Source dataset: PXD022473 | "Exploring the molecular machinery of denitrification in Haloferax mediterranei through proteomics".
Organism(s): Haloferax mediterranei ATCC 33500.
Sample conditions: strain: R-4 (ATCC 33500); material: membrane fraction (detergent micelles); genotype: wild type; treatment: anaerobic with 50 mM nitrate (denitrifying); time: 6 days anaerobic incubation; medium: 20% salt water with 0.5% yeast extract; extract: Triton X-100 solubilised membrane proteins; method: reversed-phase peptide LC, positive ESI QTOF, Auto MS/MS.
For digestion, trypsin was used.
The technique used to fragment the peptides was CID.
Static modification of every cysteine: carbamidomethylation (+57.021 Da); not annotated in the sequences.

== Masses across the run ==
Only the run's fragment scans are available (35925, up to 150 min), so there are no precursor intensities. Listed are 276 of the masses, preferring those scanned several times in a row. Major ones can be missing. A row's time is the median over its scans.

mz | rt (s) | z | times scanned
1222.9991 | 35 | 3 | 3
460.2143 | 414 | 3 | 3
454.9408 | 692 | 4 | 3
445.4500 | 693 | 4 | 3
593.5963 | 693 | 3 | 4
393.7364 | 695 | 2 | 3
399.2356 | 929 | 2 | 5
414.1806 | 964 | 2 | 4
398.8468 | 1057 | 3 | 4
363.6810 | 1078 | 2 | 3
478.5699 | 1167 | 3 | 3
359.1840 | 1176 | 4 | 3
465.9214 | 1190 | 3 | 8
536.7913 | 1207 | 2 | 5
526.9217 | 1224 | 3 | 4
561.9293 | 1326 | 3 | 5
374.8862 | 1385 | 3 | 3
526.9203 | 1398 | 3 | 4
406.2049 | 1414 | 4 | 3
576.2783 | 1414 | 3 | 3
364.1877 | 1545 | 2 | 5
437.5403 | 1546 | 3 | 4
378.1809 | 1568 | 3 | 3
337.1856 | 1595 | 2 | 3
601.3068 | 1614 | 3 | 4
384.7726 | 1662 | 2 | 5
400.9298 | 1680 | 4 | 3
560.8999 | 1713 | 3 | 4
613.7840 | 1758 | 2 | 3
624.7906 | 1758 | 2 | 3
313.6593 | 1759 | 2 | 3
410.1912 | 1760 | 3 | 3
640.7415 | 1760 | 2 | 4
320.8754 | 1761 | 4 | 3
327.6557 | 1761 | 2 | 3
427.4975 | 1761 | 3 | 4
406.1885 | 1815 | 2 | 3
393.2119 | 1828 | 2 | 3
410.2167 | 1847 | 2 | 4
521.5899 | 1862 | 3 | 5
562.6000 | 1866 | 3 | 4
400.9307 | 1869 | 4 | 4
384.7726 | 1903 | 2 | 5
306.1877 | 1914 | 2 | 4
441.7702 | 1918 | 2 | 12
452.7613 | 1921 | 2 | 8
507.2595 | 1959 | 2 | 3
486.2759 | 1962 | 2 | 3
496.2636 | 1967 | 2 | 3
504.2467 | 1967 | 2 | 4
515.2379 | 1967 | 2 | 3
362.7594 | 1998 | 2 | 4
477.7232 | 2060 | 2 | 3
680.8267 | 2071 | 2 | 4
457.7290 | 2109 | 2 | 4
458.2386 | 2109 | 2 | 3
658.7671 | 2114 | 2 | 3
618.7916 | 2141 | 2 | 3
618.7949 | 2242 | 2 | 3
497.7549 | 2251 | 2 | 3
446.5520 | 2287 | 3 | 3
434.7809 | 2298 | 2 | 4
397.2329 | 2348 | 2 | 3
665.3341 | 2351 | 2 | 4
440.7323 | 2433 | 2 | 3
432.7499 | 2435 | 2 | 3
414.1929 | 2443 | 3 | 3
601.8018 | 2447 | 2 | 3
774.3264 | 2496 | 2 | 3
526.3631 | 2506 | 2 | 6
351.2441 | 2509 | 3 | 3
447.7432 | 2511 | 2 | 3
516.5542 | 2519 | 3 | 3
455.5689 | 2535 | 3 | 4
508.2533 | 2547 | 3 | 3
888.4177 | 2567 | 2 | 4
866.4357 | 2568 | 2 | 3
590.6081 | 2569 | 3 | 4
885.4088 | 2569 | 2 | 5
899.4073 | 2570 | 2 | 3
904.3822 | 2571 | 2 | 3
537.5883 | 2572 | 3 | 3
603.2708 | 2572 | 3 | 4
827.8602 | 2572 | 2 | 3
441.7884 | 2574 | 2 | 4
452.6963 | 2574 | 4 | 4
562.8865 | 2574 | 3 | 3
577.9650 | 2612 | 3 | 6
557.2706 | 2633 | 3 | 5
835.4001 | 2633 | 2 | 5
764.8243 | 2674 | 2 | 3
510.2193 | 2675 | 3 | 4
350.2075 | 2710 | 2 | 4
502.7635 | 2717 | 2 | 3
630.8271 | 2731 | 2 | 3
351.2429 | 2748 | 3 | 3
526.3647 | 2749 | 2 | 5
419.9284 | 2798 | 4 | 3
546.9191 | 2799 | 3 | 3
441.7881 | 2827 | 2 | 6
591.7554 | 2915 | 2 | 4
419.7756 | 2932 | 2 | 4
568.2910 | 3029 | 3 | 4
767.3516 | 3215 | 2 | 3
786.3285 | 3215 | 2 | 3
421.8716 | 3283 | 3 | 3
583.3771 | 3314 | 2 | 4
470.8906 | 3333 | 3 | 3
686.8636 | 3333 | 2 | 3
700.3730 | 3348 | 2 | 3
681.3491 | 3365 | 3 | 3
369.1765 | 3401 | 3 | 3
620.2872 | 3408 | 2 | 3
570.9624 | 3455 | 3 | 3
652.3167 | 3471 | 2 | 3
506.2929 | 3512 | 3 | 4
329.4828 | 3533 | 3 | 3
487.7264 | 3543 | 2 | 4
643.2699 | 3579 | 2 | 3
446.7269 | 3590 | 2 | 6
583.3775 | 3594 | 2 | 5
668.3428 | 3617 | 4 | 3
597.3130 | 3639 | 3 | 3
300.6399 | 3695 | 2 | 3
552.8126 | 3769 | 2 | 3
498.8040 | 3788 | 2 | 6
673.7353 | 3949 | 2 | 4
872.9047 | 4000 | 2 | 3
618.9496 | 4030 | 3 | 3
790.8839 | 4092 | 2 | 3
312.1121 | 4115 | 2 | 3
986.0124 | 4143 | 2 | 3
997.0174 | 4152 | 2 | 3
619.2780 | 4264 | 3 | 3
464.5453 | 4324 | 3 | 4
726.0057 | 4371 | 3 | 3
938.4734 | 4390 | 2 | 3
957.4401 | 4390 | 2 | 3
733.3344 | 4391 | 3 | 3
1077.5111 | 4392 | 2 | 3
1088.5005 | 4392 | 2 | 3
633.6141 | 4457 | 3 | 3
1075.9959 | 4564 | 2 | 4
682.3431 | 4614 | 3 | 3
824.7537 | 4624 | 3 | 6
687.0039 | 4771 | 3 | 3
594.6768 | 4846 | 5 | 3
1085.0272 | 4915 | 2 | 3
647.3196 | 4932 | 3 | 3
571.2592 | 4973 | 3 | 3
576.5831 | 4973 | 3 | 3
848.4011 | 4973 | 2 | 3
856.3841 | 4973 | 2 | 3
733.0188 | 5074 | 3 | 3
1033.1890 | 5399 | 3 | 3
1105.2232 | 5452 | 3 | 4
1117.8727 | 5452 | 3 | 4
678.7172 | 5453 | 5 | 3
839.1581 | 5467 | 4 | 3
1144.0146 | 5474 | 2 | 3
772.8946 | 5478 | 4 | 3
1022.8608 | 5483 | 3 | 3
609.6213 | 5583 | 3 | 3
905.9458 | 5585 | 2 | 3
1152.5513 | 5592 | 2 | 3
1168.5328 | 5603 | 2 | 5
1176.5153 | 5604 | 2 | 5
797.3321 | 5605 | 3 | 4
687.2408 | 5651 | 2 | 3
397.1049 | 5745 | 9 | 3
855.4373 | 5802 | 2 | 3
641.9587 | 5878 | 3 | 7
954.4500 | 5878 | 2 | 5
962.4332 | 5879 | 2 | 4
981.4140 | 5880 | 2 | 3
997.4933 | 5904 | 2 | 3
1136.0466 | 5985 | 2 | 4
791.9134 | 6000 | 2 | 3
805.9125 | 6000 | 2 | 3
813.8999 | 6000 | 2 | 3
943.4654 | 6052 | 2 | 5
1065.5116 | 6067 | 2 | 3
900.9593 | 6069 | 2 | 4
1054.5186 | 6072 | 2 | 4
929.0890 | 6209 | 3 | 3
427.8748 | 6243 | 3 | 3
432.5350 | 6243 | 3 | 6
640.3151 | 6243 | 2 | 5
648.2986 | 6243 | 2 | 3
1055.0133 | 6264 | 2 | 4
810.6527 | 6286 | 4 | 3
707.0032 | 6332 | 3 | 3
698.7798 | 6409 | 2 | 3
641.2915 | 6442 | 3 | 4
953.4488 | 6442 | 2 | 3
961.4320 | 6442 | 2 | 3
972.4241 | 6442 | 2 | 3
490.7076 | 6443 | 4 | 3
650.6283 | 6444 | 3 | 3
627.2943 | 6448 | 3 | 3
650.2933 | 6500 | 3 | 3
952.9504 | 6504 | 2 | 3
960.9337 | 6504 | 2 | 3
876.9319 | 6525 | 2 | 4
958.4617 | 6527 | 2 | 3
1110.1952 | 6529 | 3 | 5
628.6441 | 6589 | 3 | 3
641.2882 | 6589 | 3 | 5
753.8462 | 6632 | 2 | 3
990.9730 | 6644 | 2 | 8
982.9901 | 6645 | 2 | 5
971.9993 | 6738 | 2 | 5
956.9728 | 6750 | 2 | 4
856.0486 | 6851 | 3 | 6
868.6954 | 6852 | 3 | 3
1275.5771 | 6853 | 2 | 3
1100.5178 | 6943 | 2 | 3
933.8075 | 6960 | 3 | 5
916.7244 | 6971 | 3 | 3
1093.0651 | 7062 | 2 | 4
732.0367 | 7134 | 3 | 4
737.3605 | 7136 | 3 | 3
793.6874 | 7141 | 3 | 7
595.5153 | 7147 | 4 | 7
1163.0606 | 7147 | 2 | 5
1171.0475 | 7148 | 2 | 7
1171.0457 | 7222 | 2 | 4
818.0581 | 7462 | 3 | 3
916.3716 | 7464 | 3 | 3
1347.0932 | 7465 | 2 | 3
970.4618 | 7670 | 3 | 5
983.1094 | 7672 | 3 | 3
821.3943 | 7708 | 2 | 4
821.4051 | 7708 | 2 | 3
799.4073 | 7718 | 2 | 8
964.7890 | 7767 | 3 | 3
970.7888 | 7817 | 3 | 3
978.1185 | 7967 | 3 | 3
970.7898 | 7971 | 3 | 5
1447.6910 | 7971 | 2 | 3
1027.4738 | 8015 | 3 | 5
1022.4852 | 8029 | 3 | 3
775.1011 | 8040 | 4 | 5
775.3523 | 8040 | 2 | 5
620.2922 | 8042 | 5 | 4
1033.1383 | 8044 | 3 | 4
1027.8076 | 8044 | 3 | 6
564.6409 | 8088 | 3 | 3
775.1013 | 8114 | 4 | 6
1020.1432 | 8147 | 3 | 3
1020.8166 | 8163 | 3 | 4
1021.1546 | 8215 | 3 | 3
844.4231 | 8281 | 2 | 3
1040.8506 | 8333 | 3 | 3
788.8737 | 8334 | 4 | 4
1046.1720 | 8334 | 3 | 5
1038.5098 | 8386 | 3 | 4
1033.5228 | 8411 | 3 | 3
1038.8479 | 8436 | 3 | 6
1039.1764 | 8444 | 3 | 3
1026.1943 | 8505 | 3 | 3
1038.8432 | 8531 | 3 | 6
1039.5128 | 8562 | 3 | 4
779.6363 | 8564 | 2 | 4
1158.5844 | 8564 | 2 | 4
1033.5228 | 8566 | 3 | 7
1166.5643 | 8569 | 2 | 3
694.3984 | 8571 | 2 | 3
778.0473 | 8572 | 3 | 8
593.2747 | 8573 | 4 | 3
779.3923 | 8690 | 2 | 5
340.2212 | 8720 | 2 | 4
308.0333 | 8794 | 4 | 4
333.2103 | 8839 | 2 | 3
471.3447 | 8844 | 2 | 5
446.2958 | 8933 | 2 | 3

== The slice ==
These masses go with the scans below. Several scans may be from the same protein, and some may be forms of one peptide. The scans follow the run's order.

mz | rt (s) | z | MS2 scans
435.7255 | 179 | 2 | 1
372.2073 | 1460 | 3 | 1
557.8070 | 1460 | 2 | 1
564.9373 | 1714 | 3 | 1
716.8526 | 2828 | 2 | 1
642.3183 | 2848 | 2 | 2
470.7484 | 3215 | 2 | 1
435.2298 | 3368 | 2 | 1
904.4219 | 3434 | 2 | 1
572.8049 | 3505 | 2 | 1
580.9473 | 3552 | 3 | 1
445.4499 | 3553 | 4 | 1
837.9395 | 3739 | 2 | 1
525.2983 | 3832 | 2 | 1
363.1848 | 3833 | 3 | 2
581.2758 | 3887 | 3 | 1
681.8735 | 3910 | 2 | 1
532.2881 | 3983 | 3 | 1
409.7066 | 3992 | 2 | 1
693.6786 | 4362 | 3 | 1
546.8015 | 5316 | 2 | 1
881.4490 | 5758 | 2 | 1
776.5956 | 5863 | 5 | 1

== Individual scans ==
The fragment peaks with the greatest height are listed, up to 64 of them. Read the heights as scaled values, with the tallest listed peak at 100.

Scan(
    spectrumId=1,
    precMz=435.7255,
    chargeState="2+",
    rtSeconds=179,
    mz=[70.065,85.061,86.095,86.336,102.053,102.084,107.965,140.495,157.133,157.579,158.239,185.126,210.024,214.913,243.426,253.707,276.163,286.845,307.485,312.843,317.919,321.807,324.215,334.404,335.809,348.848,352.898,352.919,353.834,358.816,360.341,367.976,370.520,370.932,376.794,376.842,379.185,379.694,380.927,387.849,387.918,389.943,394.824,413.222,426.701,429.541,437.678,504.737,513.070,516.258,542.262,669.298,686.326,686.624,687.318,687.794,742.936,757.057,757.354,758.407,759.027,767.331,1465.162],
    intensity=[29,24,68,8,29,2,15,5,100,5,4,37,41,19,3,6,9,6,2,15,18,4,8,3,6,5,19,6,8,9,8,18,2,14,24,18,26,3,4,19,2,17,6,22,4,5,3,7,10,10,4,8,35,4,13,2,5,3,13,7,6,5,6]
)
Assigned peaks: 276.163: y2 +TR, 413.222: y3 +H, 542.262: y4 +E, 757.354: y7 +AGS, 379.185: y7 2+, 185.126: b2 +LA, 157.133: a2, 86.095: Imm-L/I, 102.053: Imm-E
Rank 1: LAGSEHTR
Assignment confidence: firm
Competing matches: none close
Source protein: ABC transporter substrate-binding protein (dppA, I3R0P6)

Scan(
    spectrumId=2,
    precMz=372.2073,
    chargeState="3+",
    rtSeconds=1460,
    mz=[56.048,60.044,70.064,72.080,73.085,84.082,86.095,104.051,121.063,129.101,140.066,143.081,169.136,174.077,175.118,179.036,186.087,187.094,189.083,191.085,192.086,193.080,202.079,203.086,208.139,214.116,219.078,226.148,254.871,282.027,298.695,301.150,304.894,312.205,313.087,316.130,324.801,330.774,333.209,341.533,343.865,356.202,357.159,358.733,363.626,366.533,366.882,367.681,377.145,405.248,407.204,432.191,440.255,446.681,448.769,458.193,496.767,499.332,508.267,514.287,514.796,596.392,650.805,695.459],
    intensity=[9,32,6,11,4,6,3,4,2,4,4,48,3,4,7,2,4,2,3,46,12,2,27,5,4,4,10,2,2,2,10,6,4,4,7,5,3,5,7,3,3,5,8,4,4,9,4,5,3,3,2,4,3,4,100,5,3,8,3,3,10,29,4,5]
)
Assigned peaks: 175.118: y1 +R, 499.332: y4 +KPV, 596.392: y5 +P, 298.695: y5 2+, 695.459: y6 +V, 405.248: y7 2+ +N, 448.769: y8 2+ +S, 514.287: y9 2+ +M, 219.078: b2 +SM, 440.255: y8-NH3 2+, 60.044: a1, 191.085: a2, 366.533: precursor-NH3 3+, 202.079: internal-SN, 214.116: internal-NV, 301.150: internal-SNV, 432.191: internal-MSNV, 70.064: Imm-P, 72.080: Imm-V, 84.082: Imm-K-NH3, 104.051: Imm-M
Rank 1: SMSNVPKPVR
Assignment confidence: firm
Competing matches: none close
Source protein: ABC transporter substrate-binding protein (dppA, I3R0P6)

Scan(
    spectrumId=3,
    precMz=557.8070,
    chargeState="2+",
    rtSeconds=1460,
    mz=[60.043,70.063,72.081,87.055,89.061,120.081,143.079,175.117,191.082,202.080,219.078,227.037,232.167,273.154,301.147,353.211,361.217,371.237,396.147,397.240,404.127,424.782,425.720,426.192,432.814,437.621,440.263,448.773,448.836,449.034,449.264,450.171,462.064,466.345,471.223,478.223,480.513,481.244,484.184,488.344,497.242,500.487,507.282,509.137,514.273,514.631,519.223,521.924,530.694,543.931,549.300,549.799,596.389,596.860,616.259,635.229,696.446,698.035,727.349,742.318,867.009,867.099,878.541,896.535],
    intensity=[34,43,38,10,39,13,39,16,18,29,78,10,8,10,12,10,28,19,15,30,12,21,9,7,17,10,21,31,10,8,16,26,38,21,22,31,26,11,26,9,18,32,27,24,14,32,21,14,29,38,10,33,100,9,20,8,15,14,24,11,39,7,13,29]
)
Assigned peaks: -
Rank 1: unassigned

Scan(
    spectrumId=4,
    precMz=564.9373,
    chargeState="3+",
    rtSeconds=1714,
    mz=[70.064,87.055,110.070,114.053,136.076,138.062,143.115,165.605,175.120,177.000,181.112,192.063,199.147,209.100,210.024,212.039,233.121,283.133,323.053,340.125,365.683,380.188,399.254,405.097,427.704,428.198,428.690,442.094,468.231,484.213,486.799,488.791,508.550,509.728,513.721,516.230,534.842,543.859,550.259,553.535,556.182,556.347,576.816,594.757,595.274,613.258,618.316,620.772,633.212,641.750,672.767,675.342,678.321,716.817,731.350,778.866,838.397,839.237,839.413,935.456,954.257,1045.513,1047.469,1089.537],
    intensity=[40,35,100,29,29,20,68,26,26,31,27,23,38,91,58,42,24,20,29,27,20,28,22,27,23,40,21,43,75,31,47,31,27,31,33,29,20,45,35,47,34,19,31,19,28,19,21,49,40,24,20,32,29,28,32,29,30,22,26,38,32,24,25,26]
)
Assigned peaks: 175.120: y1 +R, 618.316: y5, 675.342: y6 +G, 838.397: y7 +Y, 935.456: y8 +P, 468.231: y8 2+, 678.321: y11 2+ +EKY, 209.100: b2 +HA, 595.274: b5 +EEK, 428.198: b7 2+ +YP, 509.728: b8 2+ +Y, 70.064: Imm-P, 87.055: Imm-N, 110.070: Imm-H, 136.076: Imm-Y
Rank 1: HAEEKYPYGINESR
Assignment confidence: firm
Competing matches: none close
Source protein: ABC transporter substrate-binding protein (dppA, I3R0P6)

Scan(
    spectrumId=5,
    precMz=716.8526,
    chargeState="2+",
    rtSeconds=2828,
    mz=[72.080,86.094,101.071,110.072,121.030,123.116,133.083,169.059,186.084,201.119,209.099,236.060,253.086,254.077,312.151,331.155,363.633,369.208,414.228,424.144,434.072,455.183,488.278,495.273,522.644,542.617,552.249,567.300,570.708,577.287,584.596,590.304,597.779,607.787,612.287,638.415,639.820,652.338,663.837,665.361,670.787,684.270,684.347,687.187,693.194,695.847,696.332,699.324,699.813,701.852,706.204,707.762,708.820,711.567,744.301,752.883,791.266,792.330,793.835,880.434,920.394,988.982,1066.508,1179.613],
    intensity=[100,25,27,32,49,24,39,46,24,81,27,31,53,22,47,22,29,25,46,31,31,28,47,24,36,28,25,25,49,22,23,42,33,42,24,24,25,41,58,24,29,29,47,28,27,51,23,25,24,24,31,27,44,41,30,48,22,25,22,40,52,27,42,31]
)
Assigned peaks: 920.394: y8, 201.119: b2 +SL, 414.228: b4 +VN, 607.787: y11-H2O 2+, 72.080: Imm-V, 86.094: Imm-L/I
Rank 1: SLVNVEETDDVGR
Assignment confidence: speculative
Competing matches: none close
Source protein: ABC transporter substrate-binding protein (dppA, I3R0P6), if the peptide is right

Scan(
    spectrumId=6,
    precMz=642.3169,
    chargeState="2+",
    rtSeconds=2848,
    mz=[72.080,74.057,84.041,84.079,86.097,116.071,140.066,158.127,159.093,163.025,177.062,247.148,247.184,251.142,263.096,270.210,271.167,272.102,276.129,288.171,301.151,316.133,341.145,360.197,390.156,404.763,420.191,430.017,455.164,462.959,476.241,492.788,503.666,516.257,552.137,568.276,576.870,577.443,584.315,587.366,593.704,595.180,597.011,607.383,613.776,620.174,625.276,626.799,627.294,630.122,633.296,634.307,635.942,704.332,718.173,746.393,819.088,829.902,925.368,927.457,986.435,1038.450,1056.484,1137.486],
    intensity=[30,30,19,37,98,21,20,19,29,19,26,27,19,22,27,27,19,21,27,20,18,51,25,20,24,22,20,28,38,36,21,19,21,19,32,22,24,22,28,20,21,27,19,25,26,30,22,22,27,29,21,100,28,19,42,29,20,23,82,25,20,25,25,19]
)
Assigned peaks: -
Rank 1: unassigned

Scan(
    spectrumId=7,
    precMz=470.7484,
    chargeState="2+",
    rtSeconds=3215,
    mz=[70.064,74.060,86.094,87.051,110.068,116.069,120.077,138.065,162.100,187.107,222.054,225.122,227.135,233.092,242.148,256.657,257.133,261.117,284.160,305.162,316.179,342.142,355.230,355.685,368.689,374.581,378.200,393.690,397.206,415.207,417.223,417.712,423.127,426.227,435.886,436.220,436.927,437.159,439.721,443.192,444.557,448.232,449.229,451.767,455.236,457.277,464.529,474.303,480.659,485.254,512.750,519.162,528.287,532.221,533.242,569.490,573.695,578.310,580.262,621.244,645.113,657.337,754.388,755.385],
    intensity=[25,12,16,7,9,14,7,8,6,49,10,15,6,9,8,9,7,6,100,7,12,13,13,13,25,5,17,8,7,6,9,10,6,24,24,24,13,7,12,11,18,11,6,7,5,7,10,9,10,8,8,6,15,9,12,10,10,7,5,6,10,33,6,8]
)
Assigned peaks: -
Rank 1: unknown

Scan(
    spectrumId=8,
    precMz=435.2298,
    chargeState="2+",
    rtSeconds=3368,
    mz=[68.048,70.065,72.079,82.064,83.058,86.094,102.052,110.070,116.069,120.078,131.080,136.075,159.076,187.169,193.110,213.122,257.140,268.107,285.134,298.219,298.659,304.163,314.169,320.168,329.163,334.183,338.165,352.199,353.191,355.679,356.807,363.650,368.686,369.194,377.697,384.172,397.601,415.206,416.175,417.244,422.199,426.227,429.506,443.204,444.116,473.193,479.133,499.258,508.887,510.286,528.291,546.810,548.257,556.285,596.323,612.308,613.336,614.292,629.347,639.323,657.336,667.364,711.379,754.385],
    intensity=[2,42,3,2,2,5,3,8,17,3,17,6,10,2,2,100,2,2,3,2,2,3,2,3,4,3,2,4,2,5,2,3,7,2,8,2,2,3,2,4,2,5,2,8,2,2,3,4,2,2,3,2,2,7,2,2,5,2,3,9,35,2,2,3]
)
Assigned peaks: 116.069: y1 +P, 213.122: y2 +P, 314.169: y3 +T, 711.379: y6 +FHL, 159.076: b2 +SA, 443.204: b4 +FH, 556.285: b5 +L, 657.336: b6 +T, 754.385: b7 +P, 377.697: b7 2+, 639.323: b6-H2O, 320.168: b6-H2O 2+, 368.686: b7-H2O 2+, 131.080: a2, 415.206: a4, 528.291: a5, 426.227: precursor-H2O 2+, 257.140: internal-FH-CO, 285.134: internal-FH, 334.183: internal-HLT-H2O, 352.199: internal-HLT, 70.065: Imm-P, 86.094: Imm-L/I, 110.070: Imm-H, 120.078: Imm-F
Rank 1: SAFHLTPP
Assignment confidence: good
Competing matches: none close
Source protein: ABC transporter substrate-binding protein (dppA, I3R0P6)

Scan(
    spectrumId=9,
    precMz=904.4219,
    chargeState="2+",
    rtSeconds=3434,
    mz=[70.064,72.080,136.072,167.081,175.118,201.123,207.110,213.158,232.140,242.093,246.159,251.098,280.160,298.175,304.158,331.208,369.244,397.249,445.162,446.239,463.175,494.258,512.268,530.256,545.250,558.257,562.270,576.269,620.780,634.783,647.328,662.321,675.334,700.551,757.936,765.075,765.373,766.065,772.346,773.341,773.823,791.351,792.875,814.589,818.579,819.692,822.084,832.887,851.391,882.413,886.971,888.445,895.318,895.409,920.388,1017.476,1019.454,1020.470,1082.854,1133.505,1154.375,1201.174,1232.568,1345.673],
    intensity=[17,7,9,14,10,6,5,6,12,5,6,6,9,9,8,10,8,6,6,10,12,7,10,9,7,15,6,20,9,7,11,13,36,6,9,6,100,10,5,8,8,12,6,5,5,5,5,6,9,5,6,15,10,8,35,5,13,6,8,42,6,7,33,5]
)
Assigned peaks: 175.118: y1 +R, 232.140: y2 +G, 331.208: y3 +V, 446.239: y4 +D, 662.321: y6 +TD, 791.351: y7 +E, 920.388: y8 +E, 1019.454: y9 +V, 1133.505: y10 +N, 1232.568: y11 +V, 1345.673: y12 +L, 765.373: y14 2+ +PS, 463.175: b4, 576.269: b5 +L, 675.334: b6 +V, 888.445: b8 +NV, 1017.476: b9 +E, 773.341: y7-H2O, 558.257: b5-H2O, 772.346: b7-NH3, 251.098: a2, 895.409: precursor-H2O 2+, 201.123: internal-SL, 213.158: internal-LV, 298.175: internal-PSL, 70.064: Imm-P, 72.080: Imm-V
Rank 1: YDPSLVNVEETDDVGR
Assignment confidence: firm
Competing matches: none close
Source protein: ABC transporter substrate-binding protein (dppA, I3R0P6)

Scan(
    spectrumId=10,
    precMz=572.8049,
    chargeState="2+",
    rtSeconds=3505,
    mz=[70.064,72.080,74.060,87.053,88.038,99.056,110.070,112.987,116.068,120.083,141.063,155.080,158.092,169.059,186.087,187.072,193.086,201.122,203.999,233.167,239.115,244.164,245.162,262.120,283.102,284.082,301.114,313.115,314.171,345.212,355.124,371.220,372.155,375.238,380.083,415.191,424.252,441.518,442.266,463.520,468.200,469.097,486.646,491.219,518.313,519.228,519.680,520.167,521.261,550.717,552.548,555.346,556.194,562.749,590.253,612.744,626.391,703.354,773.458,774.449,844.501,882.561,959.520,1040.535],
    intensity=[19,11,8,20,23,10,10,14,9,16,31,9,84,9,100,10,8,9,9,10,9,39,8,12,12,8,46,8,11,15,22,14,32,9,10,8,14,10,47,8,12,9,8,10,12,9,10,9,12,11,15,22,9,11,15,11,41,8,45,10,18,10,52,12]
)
Assigned peaks: 244.164: y2 +PK, 345.212: y3 +T, 442.266: y4 +P, 555.346: y5 +I, 626.391: y6 +A, 773.458: y7 +F, 844.501: y8 +A, 959.520: y9 +D, 186.087: b2 +NA, 301.114: b3 +D, 372.155: b4 +A, 519.228: b5 +F, 590.253: b6 +A, 703.354: b7 +I, 424.252: y4-H2O, 169.059: b2-NH3, 283.102: b3-H2O, 284.082: b3-NH3, 355.124: b4-NH3, 158.092: a2, 187.072: internal-AD, 70.064: Imm-P, 74.060: Imm-T, 120.083: Imm-F
Rank 1: NADAFAIPTPK
Assignment confidence: firm
Competing matches: none close
Source protein: ABC transporter substrate-binding protein (dppA, I3R0P6)

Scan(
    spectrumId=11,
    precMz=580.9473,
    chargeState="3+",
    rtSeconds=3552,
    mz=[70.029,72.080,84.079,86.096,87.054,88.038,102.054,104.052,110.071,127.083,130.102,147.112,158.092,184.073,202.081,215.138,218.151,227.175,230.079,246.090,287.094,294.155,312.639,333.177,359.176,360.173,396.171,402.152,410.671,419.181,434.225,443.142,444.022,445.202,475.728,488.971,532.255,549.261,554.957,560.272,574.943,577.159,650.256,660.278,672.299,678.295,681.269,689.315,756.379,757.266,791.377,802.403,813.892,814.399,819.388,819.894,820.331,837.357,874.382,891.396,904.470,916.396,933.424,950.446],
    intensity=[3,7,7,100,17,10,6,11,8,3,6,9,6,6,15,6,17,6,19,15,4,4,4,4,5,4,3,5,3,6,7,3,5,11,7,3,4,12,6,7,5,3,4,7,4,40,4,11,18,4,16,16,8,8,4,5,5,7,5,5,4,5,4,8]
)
Assigned peaks: 147.112: y1 +K, 218.151: y2 +A, 333.177: y3 +D, 434.225: y4 +T, 549.261: y5 +D, 678.295: y6 +E, 791.377: y7 +I, 904.470: y8 +I, 756.379: y13 2+, 813.892: y14 2+ +D, 230.079: b2 +ND, 287.094: b3 +G, 837.357: b7, 419.181: b7 2+, 950.446: b8 +I, 475.728: b8 2+, 660.278: y6-H2O, 820.331: b7-NH3, 410.671: b7-NH3 2+, 933.424: b8-NH3, 87.054: a1, 202.081: a2, 574.943: precursor-H2O 3+, 227.175: internal-II, 294.155: internal-GVH, 72.080: Imm-V, 86.096: Imm-L/I, 88.038: Imm-D, 102.054: Imm-E, 110.071: Imm-H, 814.399: y14 2+ iso1
Rank 1: NDGVHWQIIEDTDAK
Assignment confidence: firm
Competing matches: none close
Source protein: ABC transporter substrate-binding protein (dppA, I3R0P6)

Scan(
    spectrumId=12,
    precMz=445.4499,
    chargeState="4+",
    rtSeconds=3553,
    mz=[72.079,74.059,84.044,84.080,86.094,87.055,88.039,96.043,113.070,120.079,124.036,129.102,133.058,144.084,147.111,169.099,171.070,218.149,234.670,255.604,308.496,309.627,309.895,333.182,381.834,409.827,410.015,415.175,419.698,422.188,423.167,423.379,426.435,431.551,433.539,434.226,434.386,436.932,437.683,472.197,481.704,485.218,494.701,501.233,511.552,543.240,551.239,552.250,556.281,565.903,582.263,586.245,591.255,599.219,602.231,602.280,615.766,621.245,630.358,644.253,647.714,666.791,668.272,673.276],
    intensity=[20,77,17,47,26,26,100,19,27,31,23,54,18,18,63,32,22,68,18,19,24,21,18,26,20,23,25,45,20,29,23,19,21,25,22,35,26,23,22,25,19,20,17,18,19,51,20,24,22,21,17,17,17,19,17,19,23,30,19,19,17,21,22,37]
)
Compared with scan 11, this peptide measures about 37.95 Da heavier. Shared peaks include scan 11's y1, y2, y3 and y4. Moved by the same mass, divided by the ion's charge: that scan's b8 2+ to 494.701.
Assigned peaks: 147.111: y1 +K, 74.059: y1 2+, 218.149: y2 +A, 333.182: y3 +D, 434.226: y4 +T, 494.701: b8 2+, 551.239: b9 2+ +I, 615.766: b10 2+ +E, 673.276: b11 2+ +D, 129.102: y1-H2O, 87.055: a1, 72.079: Imm-V, 84.044: Imm-E-H2O, 84.080: Imm-K-NH3, 86.094: Imm-L/I, 88.039: Imm-D
Rank 1: NDGVHWQIIEDTDAK + a potassium ion in place of a proton (+37.956 Da) (site open)
Assignment confidence: good
Competing matches: none close
Source protein: ABC transporter substrate-binding protein (dppA, I3R0P6)

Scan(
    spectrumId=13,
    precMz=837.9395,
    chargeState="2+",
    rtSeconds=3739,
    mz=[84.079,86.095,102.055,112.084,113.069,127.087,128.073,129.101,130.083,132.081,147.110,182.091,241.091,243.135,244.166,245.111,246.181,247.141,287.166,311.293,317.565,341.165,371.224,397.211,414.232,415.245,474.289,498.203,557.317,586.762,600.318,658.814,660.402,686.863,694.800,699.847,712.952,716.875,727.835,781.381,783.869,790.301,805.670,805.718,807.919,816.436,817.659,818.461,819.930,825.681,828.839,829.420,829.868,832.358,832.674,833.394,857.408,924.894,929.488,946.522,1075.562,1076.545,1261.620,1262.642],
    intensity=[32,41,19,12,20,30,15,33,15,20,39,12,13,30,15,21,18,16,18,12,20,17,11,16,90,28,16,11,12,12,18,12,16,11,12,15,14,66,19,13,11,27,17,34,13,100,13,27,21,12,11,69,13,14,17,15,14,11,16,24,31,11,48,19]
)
Assigned peaks: 147.110: y1 +K, 246.181: y2 +V, 474.289: y4 +DI, 660.402: y6 +SV, 818.461: y8 +GT, 946.522: y9 +Q, 1075.562: y10 +E, 1261.620: y11 +W, 716.875: y12 2+ +K[+43.0058], 781.381: y13 2+ +E, 243.135: b2 +LE, 414.232: b3 +K[+43.0058], 600.318: b4 +W, 857.408: b6 +EQ, 658.814: b11 2+, 129.101: y1-H2O, 929.488: y9-NH3, 397.211: b3-NH3, 829.420: precursor-NH3 2+, 84.079: Imm-K-NH3, 86.095: Imm-L/I, 102.055: Imm-E
Rank 1: LEK[+43.0058]WEQGTSVDIVK
Assignment confidence: good
Competing matches: none close
Source protein: ABC transporter substrate-binding protein (dppA, I3R0P6)

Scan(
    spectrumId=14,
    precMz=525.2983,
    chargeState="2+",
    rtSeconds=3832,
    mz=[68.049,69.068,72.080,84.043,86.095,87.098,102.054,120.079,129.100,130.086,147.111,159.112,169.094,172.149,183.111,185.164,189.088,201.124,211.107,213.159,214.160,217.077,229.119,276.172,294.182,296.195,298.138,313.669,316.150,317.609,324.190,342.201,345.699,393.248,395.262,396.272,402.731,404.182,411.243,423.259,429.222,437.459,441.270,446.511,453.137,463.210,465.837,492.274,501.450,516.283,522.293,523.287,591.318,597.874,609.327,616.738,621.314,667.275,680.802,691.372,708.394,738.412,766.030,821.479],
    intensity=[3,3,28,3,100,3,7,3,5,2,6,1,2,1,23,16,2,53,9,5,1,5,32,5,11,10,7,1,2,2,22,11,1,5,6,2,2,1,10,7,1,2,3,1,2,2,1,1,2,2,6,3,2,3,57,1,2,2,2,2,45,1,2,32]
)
Assigned peaks: 147.111: y1 +K, 294.182: y2 +F, 393.248: y3 +V, 522.293: y4 +E, 609.327: y5 +S, 708.394: y6 +V, 821.479: y7 +I, 411.243: y7 2+, 229.119: b2 +EV, 342.201: b3 +I, 441.270: b4 +V, 130.086: y1-NH3, 276.172: y2-H2O, 591.318: y5-H2O, 691.372: y6-NH3, 345.699: y6-H2O 2+, 402.731: y7-NH3 2+, 211.107: b2-H2O, 324.190: b3-H2O, 423.259: b4-H2O, 738.412: b7-H2O, 102.054: a1, 201.124: a2, 185.164: internal-VI-CO, 213.159: internal-VI, 298.138: internal-VSE-H2O, 316.150: internal-VSE, 72.080: Imm-V, 86.095: Imm-L/I, 120.079: Imm-F, 87.098: Imm-L/I iso1, 214.160: internal-VI iso1
Rank 1: EVIVSEVFK
Assignment confidence: firm
Competing matches: none close
Source protein: ABC transporter substrate-binding protein (dppA, I3R0P6)

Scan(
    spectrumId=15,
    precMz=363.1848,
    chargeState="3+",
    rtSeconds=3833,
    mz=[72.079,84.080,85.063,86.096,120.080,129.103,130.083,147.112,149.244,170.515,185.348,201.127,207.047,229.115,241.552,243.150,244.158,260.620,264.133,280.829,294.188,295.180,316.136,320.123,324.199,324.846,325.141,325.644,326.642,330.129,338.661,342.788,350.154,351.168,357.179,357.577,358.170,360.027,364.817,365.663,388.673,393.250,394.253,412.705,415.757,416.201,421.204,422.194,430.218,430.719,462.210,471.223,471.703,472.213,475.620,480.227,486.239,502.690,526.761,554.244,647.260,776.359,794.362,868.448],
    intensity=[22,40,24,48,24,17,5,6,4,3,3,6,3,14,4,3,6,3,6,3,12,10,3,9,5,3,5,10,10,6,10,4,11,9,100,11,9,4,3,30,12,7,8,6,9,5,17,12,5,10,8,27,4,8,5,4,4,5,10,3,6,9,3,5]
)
Assigned peaks: -
Rank 1: no peptide assigned

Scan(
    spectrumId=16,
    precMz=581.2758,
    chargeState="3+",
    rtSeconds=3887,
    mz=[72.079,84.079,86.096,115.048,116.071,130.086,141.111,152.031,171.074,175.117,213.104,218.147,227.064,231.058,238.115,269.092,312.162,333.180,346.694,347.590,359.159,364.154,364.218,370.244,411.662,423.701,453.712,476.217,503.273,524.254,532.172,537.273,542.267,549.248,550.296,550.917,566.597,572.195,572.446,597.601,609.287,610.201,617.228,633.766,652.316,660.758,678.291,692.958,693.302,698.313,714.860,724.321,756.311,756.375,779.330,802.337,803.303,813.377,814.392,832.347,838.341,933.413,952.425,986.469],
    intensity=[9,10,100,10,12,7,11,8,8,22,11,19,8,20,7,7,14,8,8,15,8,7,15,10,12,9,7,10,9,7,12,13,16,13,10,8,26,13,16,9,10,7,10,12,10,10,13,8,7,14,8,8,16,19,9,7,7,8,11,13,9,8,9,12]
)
Compared with scan 11, this peptide measures about 0.99 Da heavier. Recurring here: that scan's y2, y3, y5, y6 and y13 2+. Shifted by that mass, divided by the ion's charge: scan 11's b2 to 231.058, b7 to 838.341, b8 2+ to 476.217.
Assigned peaks: 218.147: y2 +AK, 333.180: y3 +D, 549.248: y5 +DT, 678.291: y6 +E, 756.375: y13 2+, 231.058: b2 +N[+0.9840]D, 838.341: b7, 476.217: b8 2+ +I, 130.086: y1-NH3, 933.413: b8-H2O, 72.079: Imm-V, 86.096: Imm-L/I
Rank 1: N[+0.9840]DGVHWQIIEDTDAK
Assignment confidence: firm
Competing matches: none close
Source protein: ABC transporter substrate-binding protein (dppA, I3R0P6)

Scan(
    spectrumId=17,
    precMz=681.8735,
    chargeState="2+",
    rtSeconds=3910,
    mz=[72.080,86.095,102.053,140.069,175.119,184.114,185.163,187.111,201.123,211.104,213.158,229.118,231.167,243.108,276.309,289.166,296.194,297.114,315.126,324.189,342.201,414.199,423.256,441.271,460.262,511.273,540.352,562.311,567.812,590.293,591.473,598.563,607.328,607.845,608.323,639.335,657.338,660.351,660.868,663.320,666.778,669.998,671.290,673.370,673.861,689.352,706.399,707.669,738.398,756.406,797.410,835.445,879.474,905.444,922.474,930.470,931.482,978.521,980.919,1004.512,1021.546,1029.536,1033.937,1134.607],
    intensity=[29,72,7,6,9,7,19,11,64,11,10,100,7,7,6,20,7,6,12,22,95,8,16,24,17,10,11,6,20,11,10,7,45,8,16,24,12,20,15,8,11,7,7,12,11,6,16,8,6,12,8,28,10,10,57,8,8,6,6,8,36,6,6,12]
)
Compared with scan 14, the neutral mass is about 313.15 Da heavier. Shared peaks include scan 14's b2, b3 and b4. Moved by the same mass: scan 14's y1 to 460.262 (y3 here), y2 to 607.328 (y4 here), y3 to 706.399 (y5 here), y4 to 835.445 (y6 here), y5 to 922.474 (y7 here).
Assigned peaks: 175.119: y1 +R, 289.166: y2 +N, 460.262: y3 +K[+43.0058], 607.328: y4 +F, 706.399: y5 +V, 835.445: y6 +E, 922.474: y7 +S, 1021.546: y8 +V, 511.273: y8 2+, 1134.607: y9 +I, 567.812: y9 2+, 229.118: b2 +EV, 342.201: b3 +I, 441.271: b4 +V, 657.338: b6 +SE, 756.406: b7 +V, 590.293: y4-NH3, 905.444: y7-NH3, 1004.512: y8-NH3, 211.104: b2-H2O, 324.189: b3-H2O, 423.256: b4-H2O, 639.335: b6-H2O, 738.398: b7-H2O, 102.053: a1, 201.123: a2, 673.370: precursor-NH3 2+, 185.163: internal-VI-CO, 213.158: internal-VI, 72.080: Imm-V, 86.095: Imm-L/I
Rank 1: EVIVSEVFK[+43.0058]NR
Assignment confidence: good
Competing matches: none close
Source protein: ABC transporter substrate-binding protein (dppA, I3R0P6)

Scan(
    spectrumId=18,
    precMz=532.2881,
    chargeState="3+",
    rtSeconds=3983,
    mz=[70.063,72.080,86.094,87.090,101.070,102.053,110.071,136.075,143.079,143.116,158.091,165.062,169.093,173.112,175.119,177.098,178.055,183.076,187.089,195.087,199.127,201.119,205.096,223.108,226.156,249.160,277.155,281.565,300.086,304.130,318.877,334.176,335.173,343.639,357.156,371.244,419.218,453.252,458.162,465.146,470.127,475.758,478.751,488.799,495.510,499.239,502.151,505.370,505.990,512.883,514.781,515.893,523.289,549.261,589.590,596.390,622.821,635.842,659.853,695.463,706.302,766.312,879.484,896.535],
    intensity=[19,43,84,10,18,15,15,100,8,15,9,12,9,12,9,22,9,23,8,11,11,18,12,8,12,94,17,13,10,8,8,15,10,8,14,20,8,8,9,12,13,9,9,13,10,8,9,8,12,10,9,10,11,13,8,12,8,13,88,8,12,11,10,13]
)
Against scan 2, the neutral mass is about 480.24 Da heavier. Shared peaks include scan 2's y1, y5 and y6.
Assigned peaks: 175.119: y1 +R, 371.244: y3 +PV, 596.390: y5 +PK, 695.463: y6 +V, 896.535: y8 +SN, 659.853: y12 2+, 277.155: b2 +YI, 334.176: b3 +G, 158.091: y1-NH3, 622.821: y11-NH3 2+, 249.160: a2, 205.096: internal-GF, 226.156: internal-PK, 70.063: Imm-P, 72.080: Imm-V, 86.094: Imm-L/I, 136.075: Imm-Y
Rank 1: YIGFSMSNVPKPVR
Assignment confidence: firm
Competing matches: none close
Source protein: ABC transporter substrate-binding protein (dppA, I3R0P6)

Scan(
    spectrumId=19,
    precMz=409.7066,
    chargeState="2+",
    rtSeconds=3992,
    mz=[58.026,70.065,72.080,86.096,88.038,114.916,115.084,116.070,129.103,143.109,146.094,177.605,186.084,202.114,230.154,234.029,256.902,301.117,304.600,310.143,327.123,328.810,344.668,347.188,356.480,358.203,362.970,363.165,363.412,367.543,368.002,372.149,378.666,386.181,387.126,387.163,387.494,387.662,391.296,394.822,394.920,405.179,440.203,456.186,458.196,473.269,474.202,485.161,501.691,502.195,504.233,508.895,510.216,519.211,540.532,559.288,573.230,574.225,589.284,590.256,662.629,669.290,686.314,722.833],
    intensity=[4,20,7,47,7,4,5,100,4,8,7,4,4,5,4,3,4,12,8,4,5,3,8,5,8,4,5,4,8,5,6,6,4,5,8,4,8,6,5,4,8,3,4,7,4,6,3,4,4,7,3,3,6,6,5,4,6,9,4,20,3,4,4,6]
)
Against scan 10, the neutral mass is about 326.20 Da lighter. Shared peaks include that scan's b2, b3, b4 and b6. Shifted by that mass: that scan's y4 to 116.070 (y1 here).
Assigned peaks: 116.070: y1 +P, 186.084: b2 +NA, 301.117: b3 +D, 372.149: b4 +A, 519.211: b5 +F, 590.256: b6 +A, 502.195: b5-NH3, 573.230: b6-NH3, 686.314: b7-NH3, 70.065: Imm-P, 86.096: Imm-L/I, 88.038: Imm-D
Rank 1: NADAFAIP
Assignment confidence: firm
Competing matches: none close
Source protein: ABC transporter substrate-binding protein (dppA, I3R0P6)

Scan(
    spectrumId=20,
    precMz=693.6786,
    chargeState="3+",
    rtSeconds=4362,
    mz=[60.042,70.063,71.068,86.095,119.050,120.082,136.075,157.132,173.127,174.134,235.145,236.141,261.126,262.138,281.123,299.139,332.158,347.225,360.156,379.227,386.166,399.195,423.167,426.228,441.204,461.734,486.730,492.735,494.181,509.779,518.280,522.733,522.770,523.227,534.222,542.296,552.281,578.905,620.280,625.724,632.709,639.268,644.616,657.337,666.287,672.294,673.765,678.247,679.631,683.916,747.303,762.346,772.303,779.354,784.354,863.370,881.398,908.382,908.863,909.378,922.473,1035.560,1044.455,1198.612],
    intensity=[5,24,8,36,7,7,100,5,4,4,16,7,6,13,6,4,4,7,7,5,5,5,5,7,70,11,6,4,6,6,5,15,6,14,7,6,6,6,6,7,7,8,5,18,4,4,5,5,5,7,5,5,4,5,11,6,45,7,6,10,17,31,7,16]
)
Assigned peaks: 262.138: y2 +DK, 784.354: y8, 881.398: y9 +P, 441.204: y9 2+, 1044.455: y10 +Y, 522.733: y10 2+, 657.337: b6, 426.228: b8 2+ +PP, 922.473: b9 +A, 461.734: b9 2+, 1035.560: b10 +I, 518.280: b10 2+, 1198.612: b11 +Y, 386.166: internal-PGGSS, 542.296: internal-PPAIY, 70.063: Imm-P, 86.095: Imm-L/I, 120.082: Imm-F, 136.075: Imm-Y
Rank 1: SAFHLTPPAIYPGGSSAYDK
Assignment confidence: good
Competing matches: none close
Source protein: ABC transporter substrate-binding protein (dppA, I3R0P6)

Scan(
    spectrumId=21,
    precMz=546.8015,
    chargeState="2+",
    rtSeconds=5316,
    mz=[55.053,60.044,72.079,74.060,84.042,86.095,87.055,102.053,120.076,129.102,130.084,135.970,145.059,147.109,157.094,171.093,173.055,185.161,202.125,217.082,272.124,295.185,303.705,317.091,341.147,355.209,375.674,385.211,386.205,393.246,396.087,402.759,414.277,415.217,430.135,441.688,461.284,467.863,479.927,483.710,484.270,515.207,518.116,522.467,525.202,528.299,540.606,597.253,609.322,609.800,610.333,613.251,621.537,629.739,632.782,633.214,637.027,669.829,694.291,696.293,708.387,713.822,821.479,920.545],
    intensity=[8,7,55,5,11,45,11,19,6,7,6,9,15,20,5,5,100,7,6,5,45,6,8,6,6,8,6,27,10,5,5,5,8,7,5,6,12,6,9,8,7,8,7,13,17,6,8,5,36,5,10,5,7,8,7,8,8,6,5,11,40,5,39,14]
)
Relative to scan 14, this peptide measures about 43.01 Da heavier. The peaks in common include that scan's y3, y5, y6 and y7. Shifted by that mass: scan 14's b2 to 272.124, b3 to 385.211, b4 to 484.270.
Assigned peaks: 393.246: y3 +VFK, 609.322: y5 +SE, 708.387: y6 +V, 821.479: y7 +I, 920.545: y8 +V, 173.055: b1 +[+43.0058]-E, 272.124: b2 +V, 385.211: b3 +I, 484.270: b4 +V, 129.102: y1-H2O, 130.084: y1-NH3, 145.059: a1, 217.082: internal-SE, 415.217: internal-VSEV, 60.044: Imm-S, 72.079: Imm-V, 86.095: Imm-L/I, 102.053: Imm-E
Rank 1: [+43.0058]-EVIVSEVFK
Assignment confidence: good
Competing matches: none close
Source protein: ABC transporter substrate-binding protein (dppA, I3R0P6)

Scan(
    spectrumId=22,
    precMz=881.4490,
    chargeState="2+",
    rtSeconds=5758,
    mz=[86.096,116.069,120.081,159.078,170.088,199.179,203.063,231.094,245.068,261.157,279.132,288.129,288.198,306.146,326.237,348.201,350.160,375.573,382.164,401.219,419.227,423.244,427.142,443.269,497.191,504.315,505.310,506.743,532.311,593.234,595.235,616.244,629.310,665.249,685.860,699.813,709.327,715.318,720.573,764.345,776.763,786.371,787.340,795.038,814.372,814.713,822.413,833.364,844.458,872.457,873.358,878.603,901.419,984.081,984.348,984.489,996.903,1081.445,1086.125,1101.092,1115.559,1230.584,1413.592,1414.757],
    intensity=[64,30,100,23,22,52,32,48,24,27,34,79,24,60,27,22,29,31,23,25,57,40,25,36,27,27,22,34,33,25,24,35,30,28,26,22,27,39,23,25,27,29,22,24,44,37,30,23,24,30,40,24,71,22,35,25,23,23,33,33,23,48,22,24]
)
Assigned peaks: 350.160: y3 +TET, 715.318: y6 +VHE, 901.419: y8 +SV, 1115.559: y10 +TL, 1230.584: y11 +D, 159.078: b2 +AS, 306.146: b3 +F, 419.227: b4 +L, 532.311: b5 +L, 231.094: y2-H2O, 288.129: b3-H2O, 401.219: b4-H2O, 504.315: a5, 872.457: precursor-H2O 2+, 86.096: Imm-L/I, 120.081: Imm-F
Rank 1: ASFLLDTLSVVHETET
Assignment confidence: firm
Competing matches: none close
Source protein: ABC transporter substrate-binding protein (dppA, I3R0P6)

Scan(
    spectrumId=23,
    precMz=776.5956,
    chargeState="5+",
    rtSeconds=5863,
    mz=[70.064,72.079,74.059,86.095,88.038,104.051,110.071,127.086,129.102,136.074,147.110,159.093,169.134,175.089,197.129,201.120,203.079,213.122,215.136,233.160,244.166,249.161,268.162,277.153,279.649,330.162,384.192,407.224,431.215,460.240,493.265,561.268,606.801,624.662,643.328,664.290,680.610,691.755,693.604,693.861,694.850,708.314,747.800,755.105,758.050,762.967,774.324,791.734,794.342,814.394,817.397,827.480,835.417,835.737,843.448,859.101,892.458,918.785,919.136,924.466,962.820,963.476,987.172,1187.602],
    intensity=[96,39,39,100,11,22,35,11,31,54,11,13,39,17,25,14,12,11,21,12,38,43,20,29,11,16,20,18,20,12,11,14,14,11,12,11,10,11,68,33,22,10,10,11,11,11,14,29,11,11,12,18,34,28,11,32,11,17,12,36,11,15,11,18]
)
Assigned peaks: 147.110: y1 +K, 74.059: y1 2+, 244.166: y2 +P, 407.224: y3 +Y, 827.480: y7, 758.050: y20 3+, 791.734: y21 3+ +T, 835.417: y22 3+ +M, 859.101: y23 3+ +A, 924.466: y25 3+ +PV, 962.820: y26 3+ +D, 277.153: b2 +YI, 129.102: y1-H2O, 561.268: b5-H2O, 1187.602: b11-H2O, 249.161: a2, 169.134: internal-PV-CO, 197.129: internal-PV, 330.162: internal-TLD, 431.215: internal-TTLD, 70.064: Imm-P, 72.079: Imm-V, 86.095: Imm-L/I, 88.038: Imm-D, 104.051: Imm-M, 110.071: Imm-H, 136.074: Imm-Y
Rank 1: YINSTVTTLDPVAMTDEASNHVVTNIHQALVHYPK
Assignment confidence: good
Competing matches: none close
Source protein: ABC transporter substrate-binding protein (dppA, I3R0P6)

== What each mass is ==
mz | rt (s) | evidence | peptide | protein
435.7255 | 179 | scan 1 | LAGSEHTR | dppA
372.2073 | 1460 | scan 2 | SMSNVPKPVR | dppA
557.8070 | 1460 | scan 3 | unassigned | -
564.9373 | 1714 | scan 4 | HAEEKYPYGINESR | dppA
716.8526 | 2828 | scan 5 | SLVNVEETDDVGR (only a guess) | dppA, if the peptide is right
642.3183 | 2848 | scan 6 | unassigned | -
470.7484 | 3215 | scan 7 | unassigned | -
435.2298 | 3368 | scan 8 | SAFHLTPP | dppA
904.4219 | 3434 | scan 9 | YDPSLVNVEETDDVGR | dppA
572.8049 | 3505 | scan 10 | NADAFAIPTPK | dppA
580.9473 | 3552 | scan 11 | NDGVHWQIIEDTDAK | dppA
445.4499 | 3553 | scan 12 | NDGVHWQIIEDTDAK + a potassium ion in place of a proton (+37.956 Da) (site open) | dppA
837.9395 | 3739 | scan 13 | LEK[+43.0058]WEQGTSVDIVK | dppA
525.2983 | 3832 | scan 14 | EVIVSEVFK | dppA
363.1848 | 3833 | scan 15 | unassigned | -
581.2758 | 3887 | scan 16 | N[+0.9840]DGVHWQIIEDTDAK | dppA
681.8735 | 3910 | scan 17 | EVIVSEVFK[+43.0058]NR | dppA
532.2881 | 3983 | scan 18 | YIGFSMSNVPKPVR | dppA
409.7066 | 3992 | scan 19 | NADAFAIP | dppA
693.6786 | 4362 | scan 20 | SAFHLTPPAIYPGGSSAYDK | dppA
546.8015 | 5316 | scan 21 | [+43.0058]-EVIVSEVFK | dppA
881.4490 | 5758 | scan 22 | ASFLLDTLSVVHETET | dppA
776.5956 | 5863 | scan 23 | YINSTVTTLDPVAMTDEASNHVVTNIHQALVHYPK | dppA

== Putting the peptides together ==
- Scans 1, 2, 4, 8, 9, 10, 11, 12, 13, 14, 16, 17, 18, 19, 20, 21, 22 and 23: 15 peptides of ABC transporter substrate-binding protein (dppA, I3R0P6). These scans cover residues 61-95, 144-151, 153-168, 251-264, 275-289, 297-323, 349-362, 372-382 and 385-418 of its 615 residues. Scan 5 may belong here too.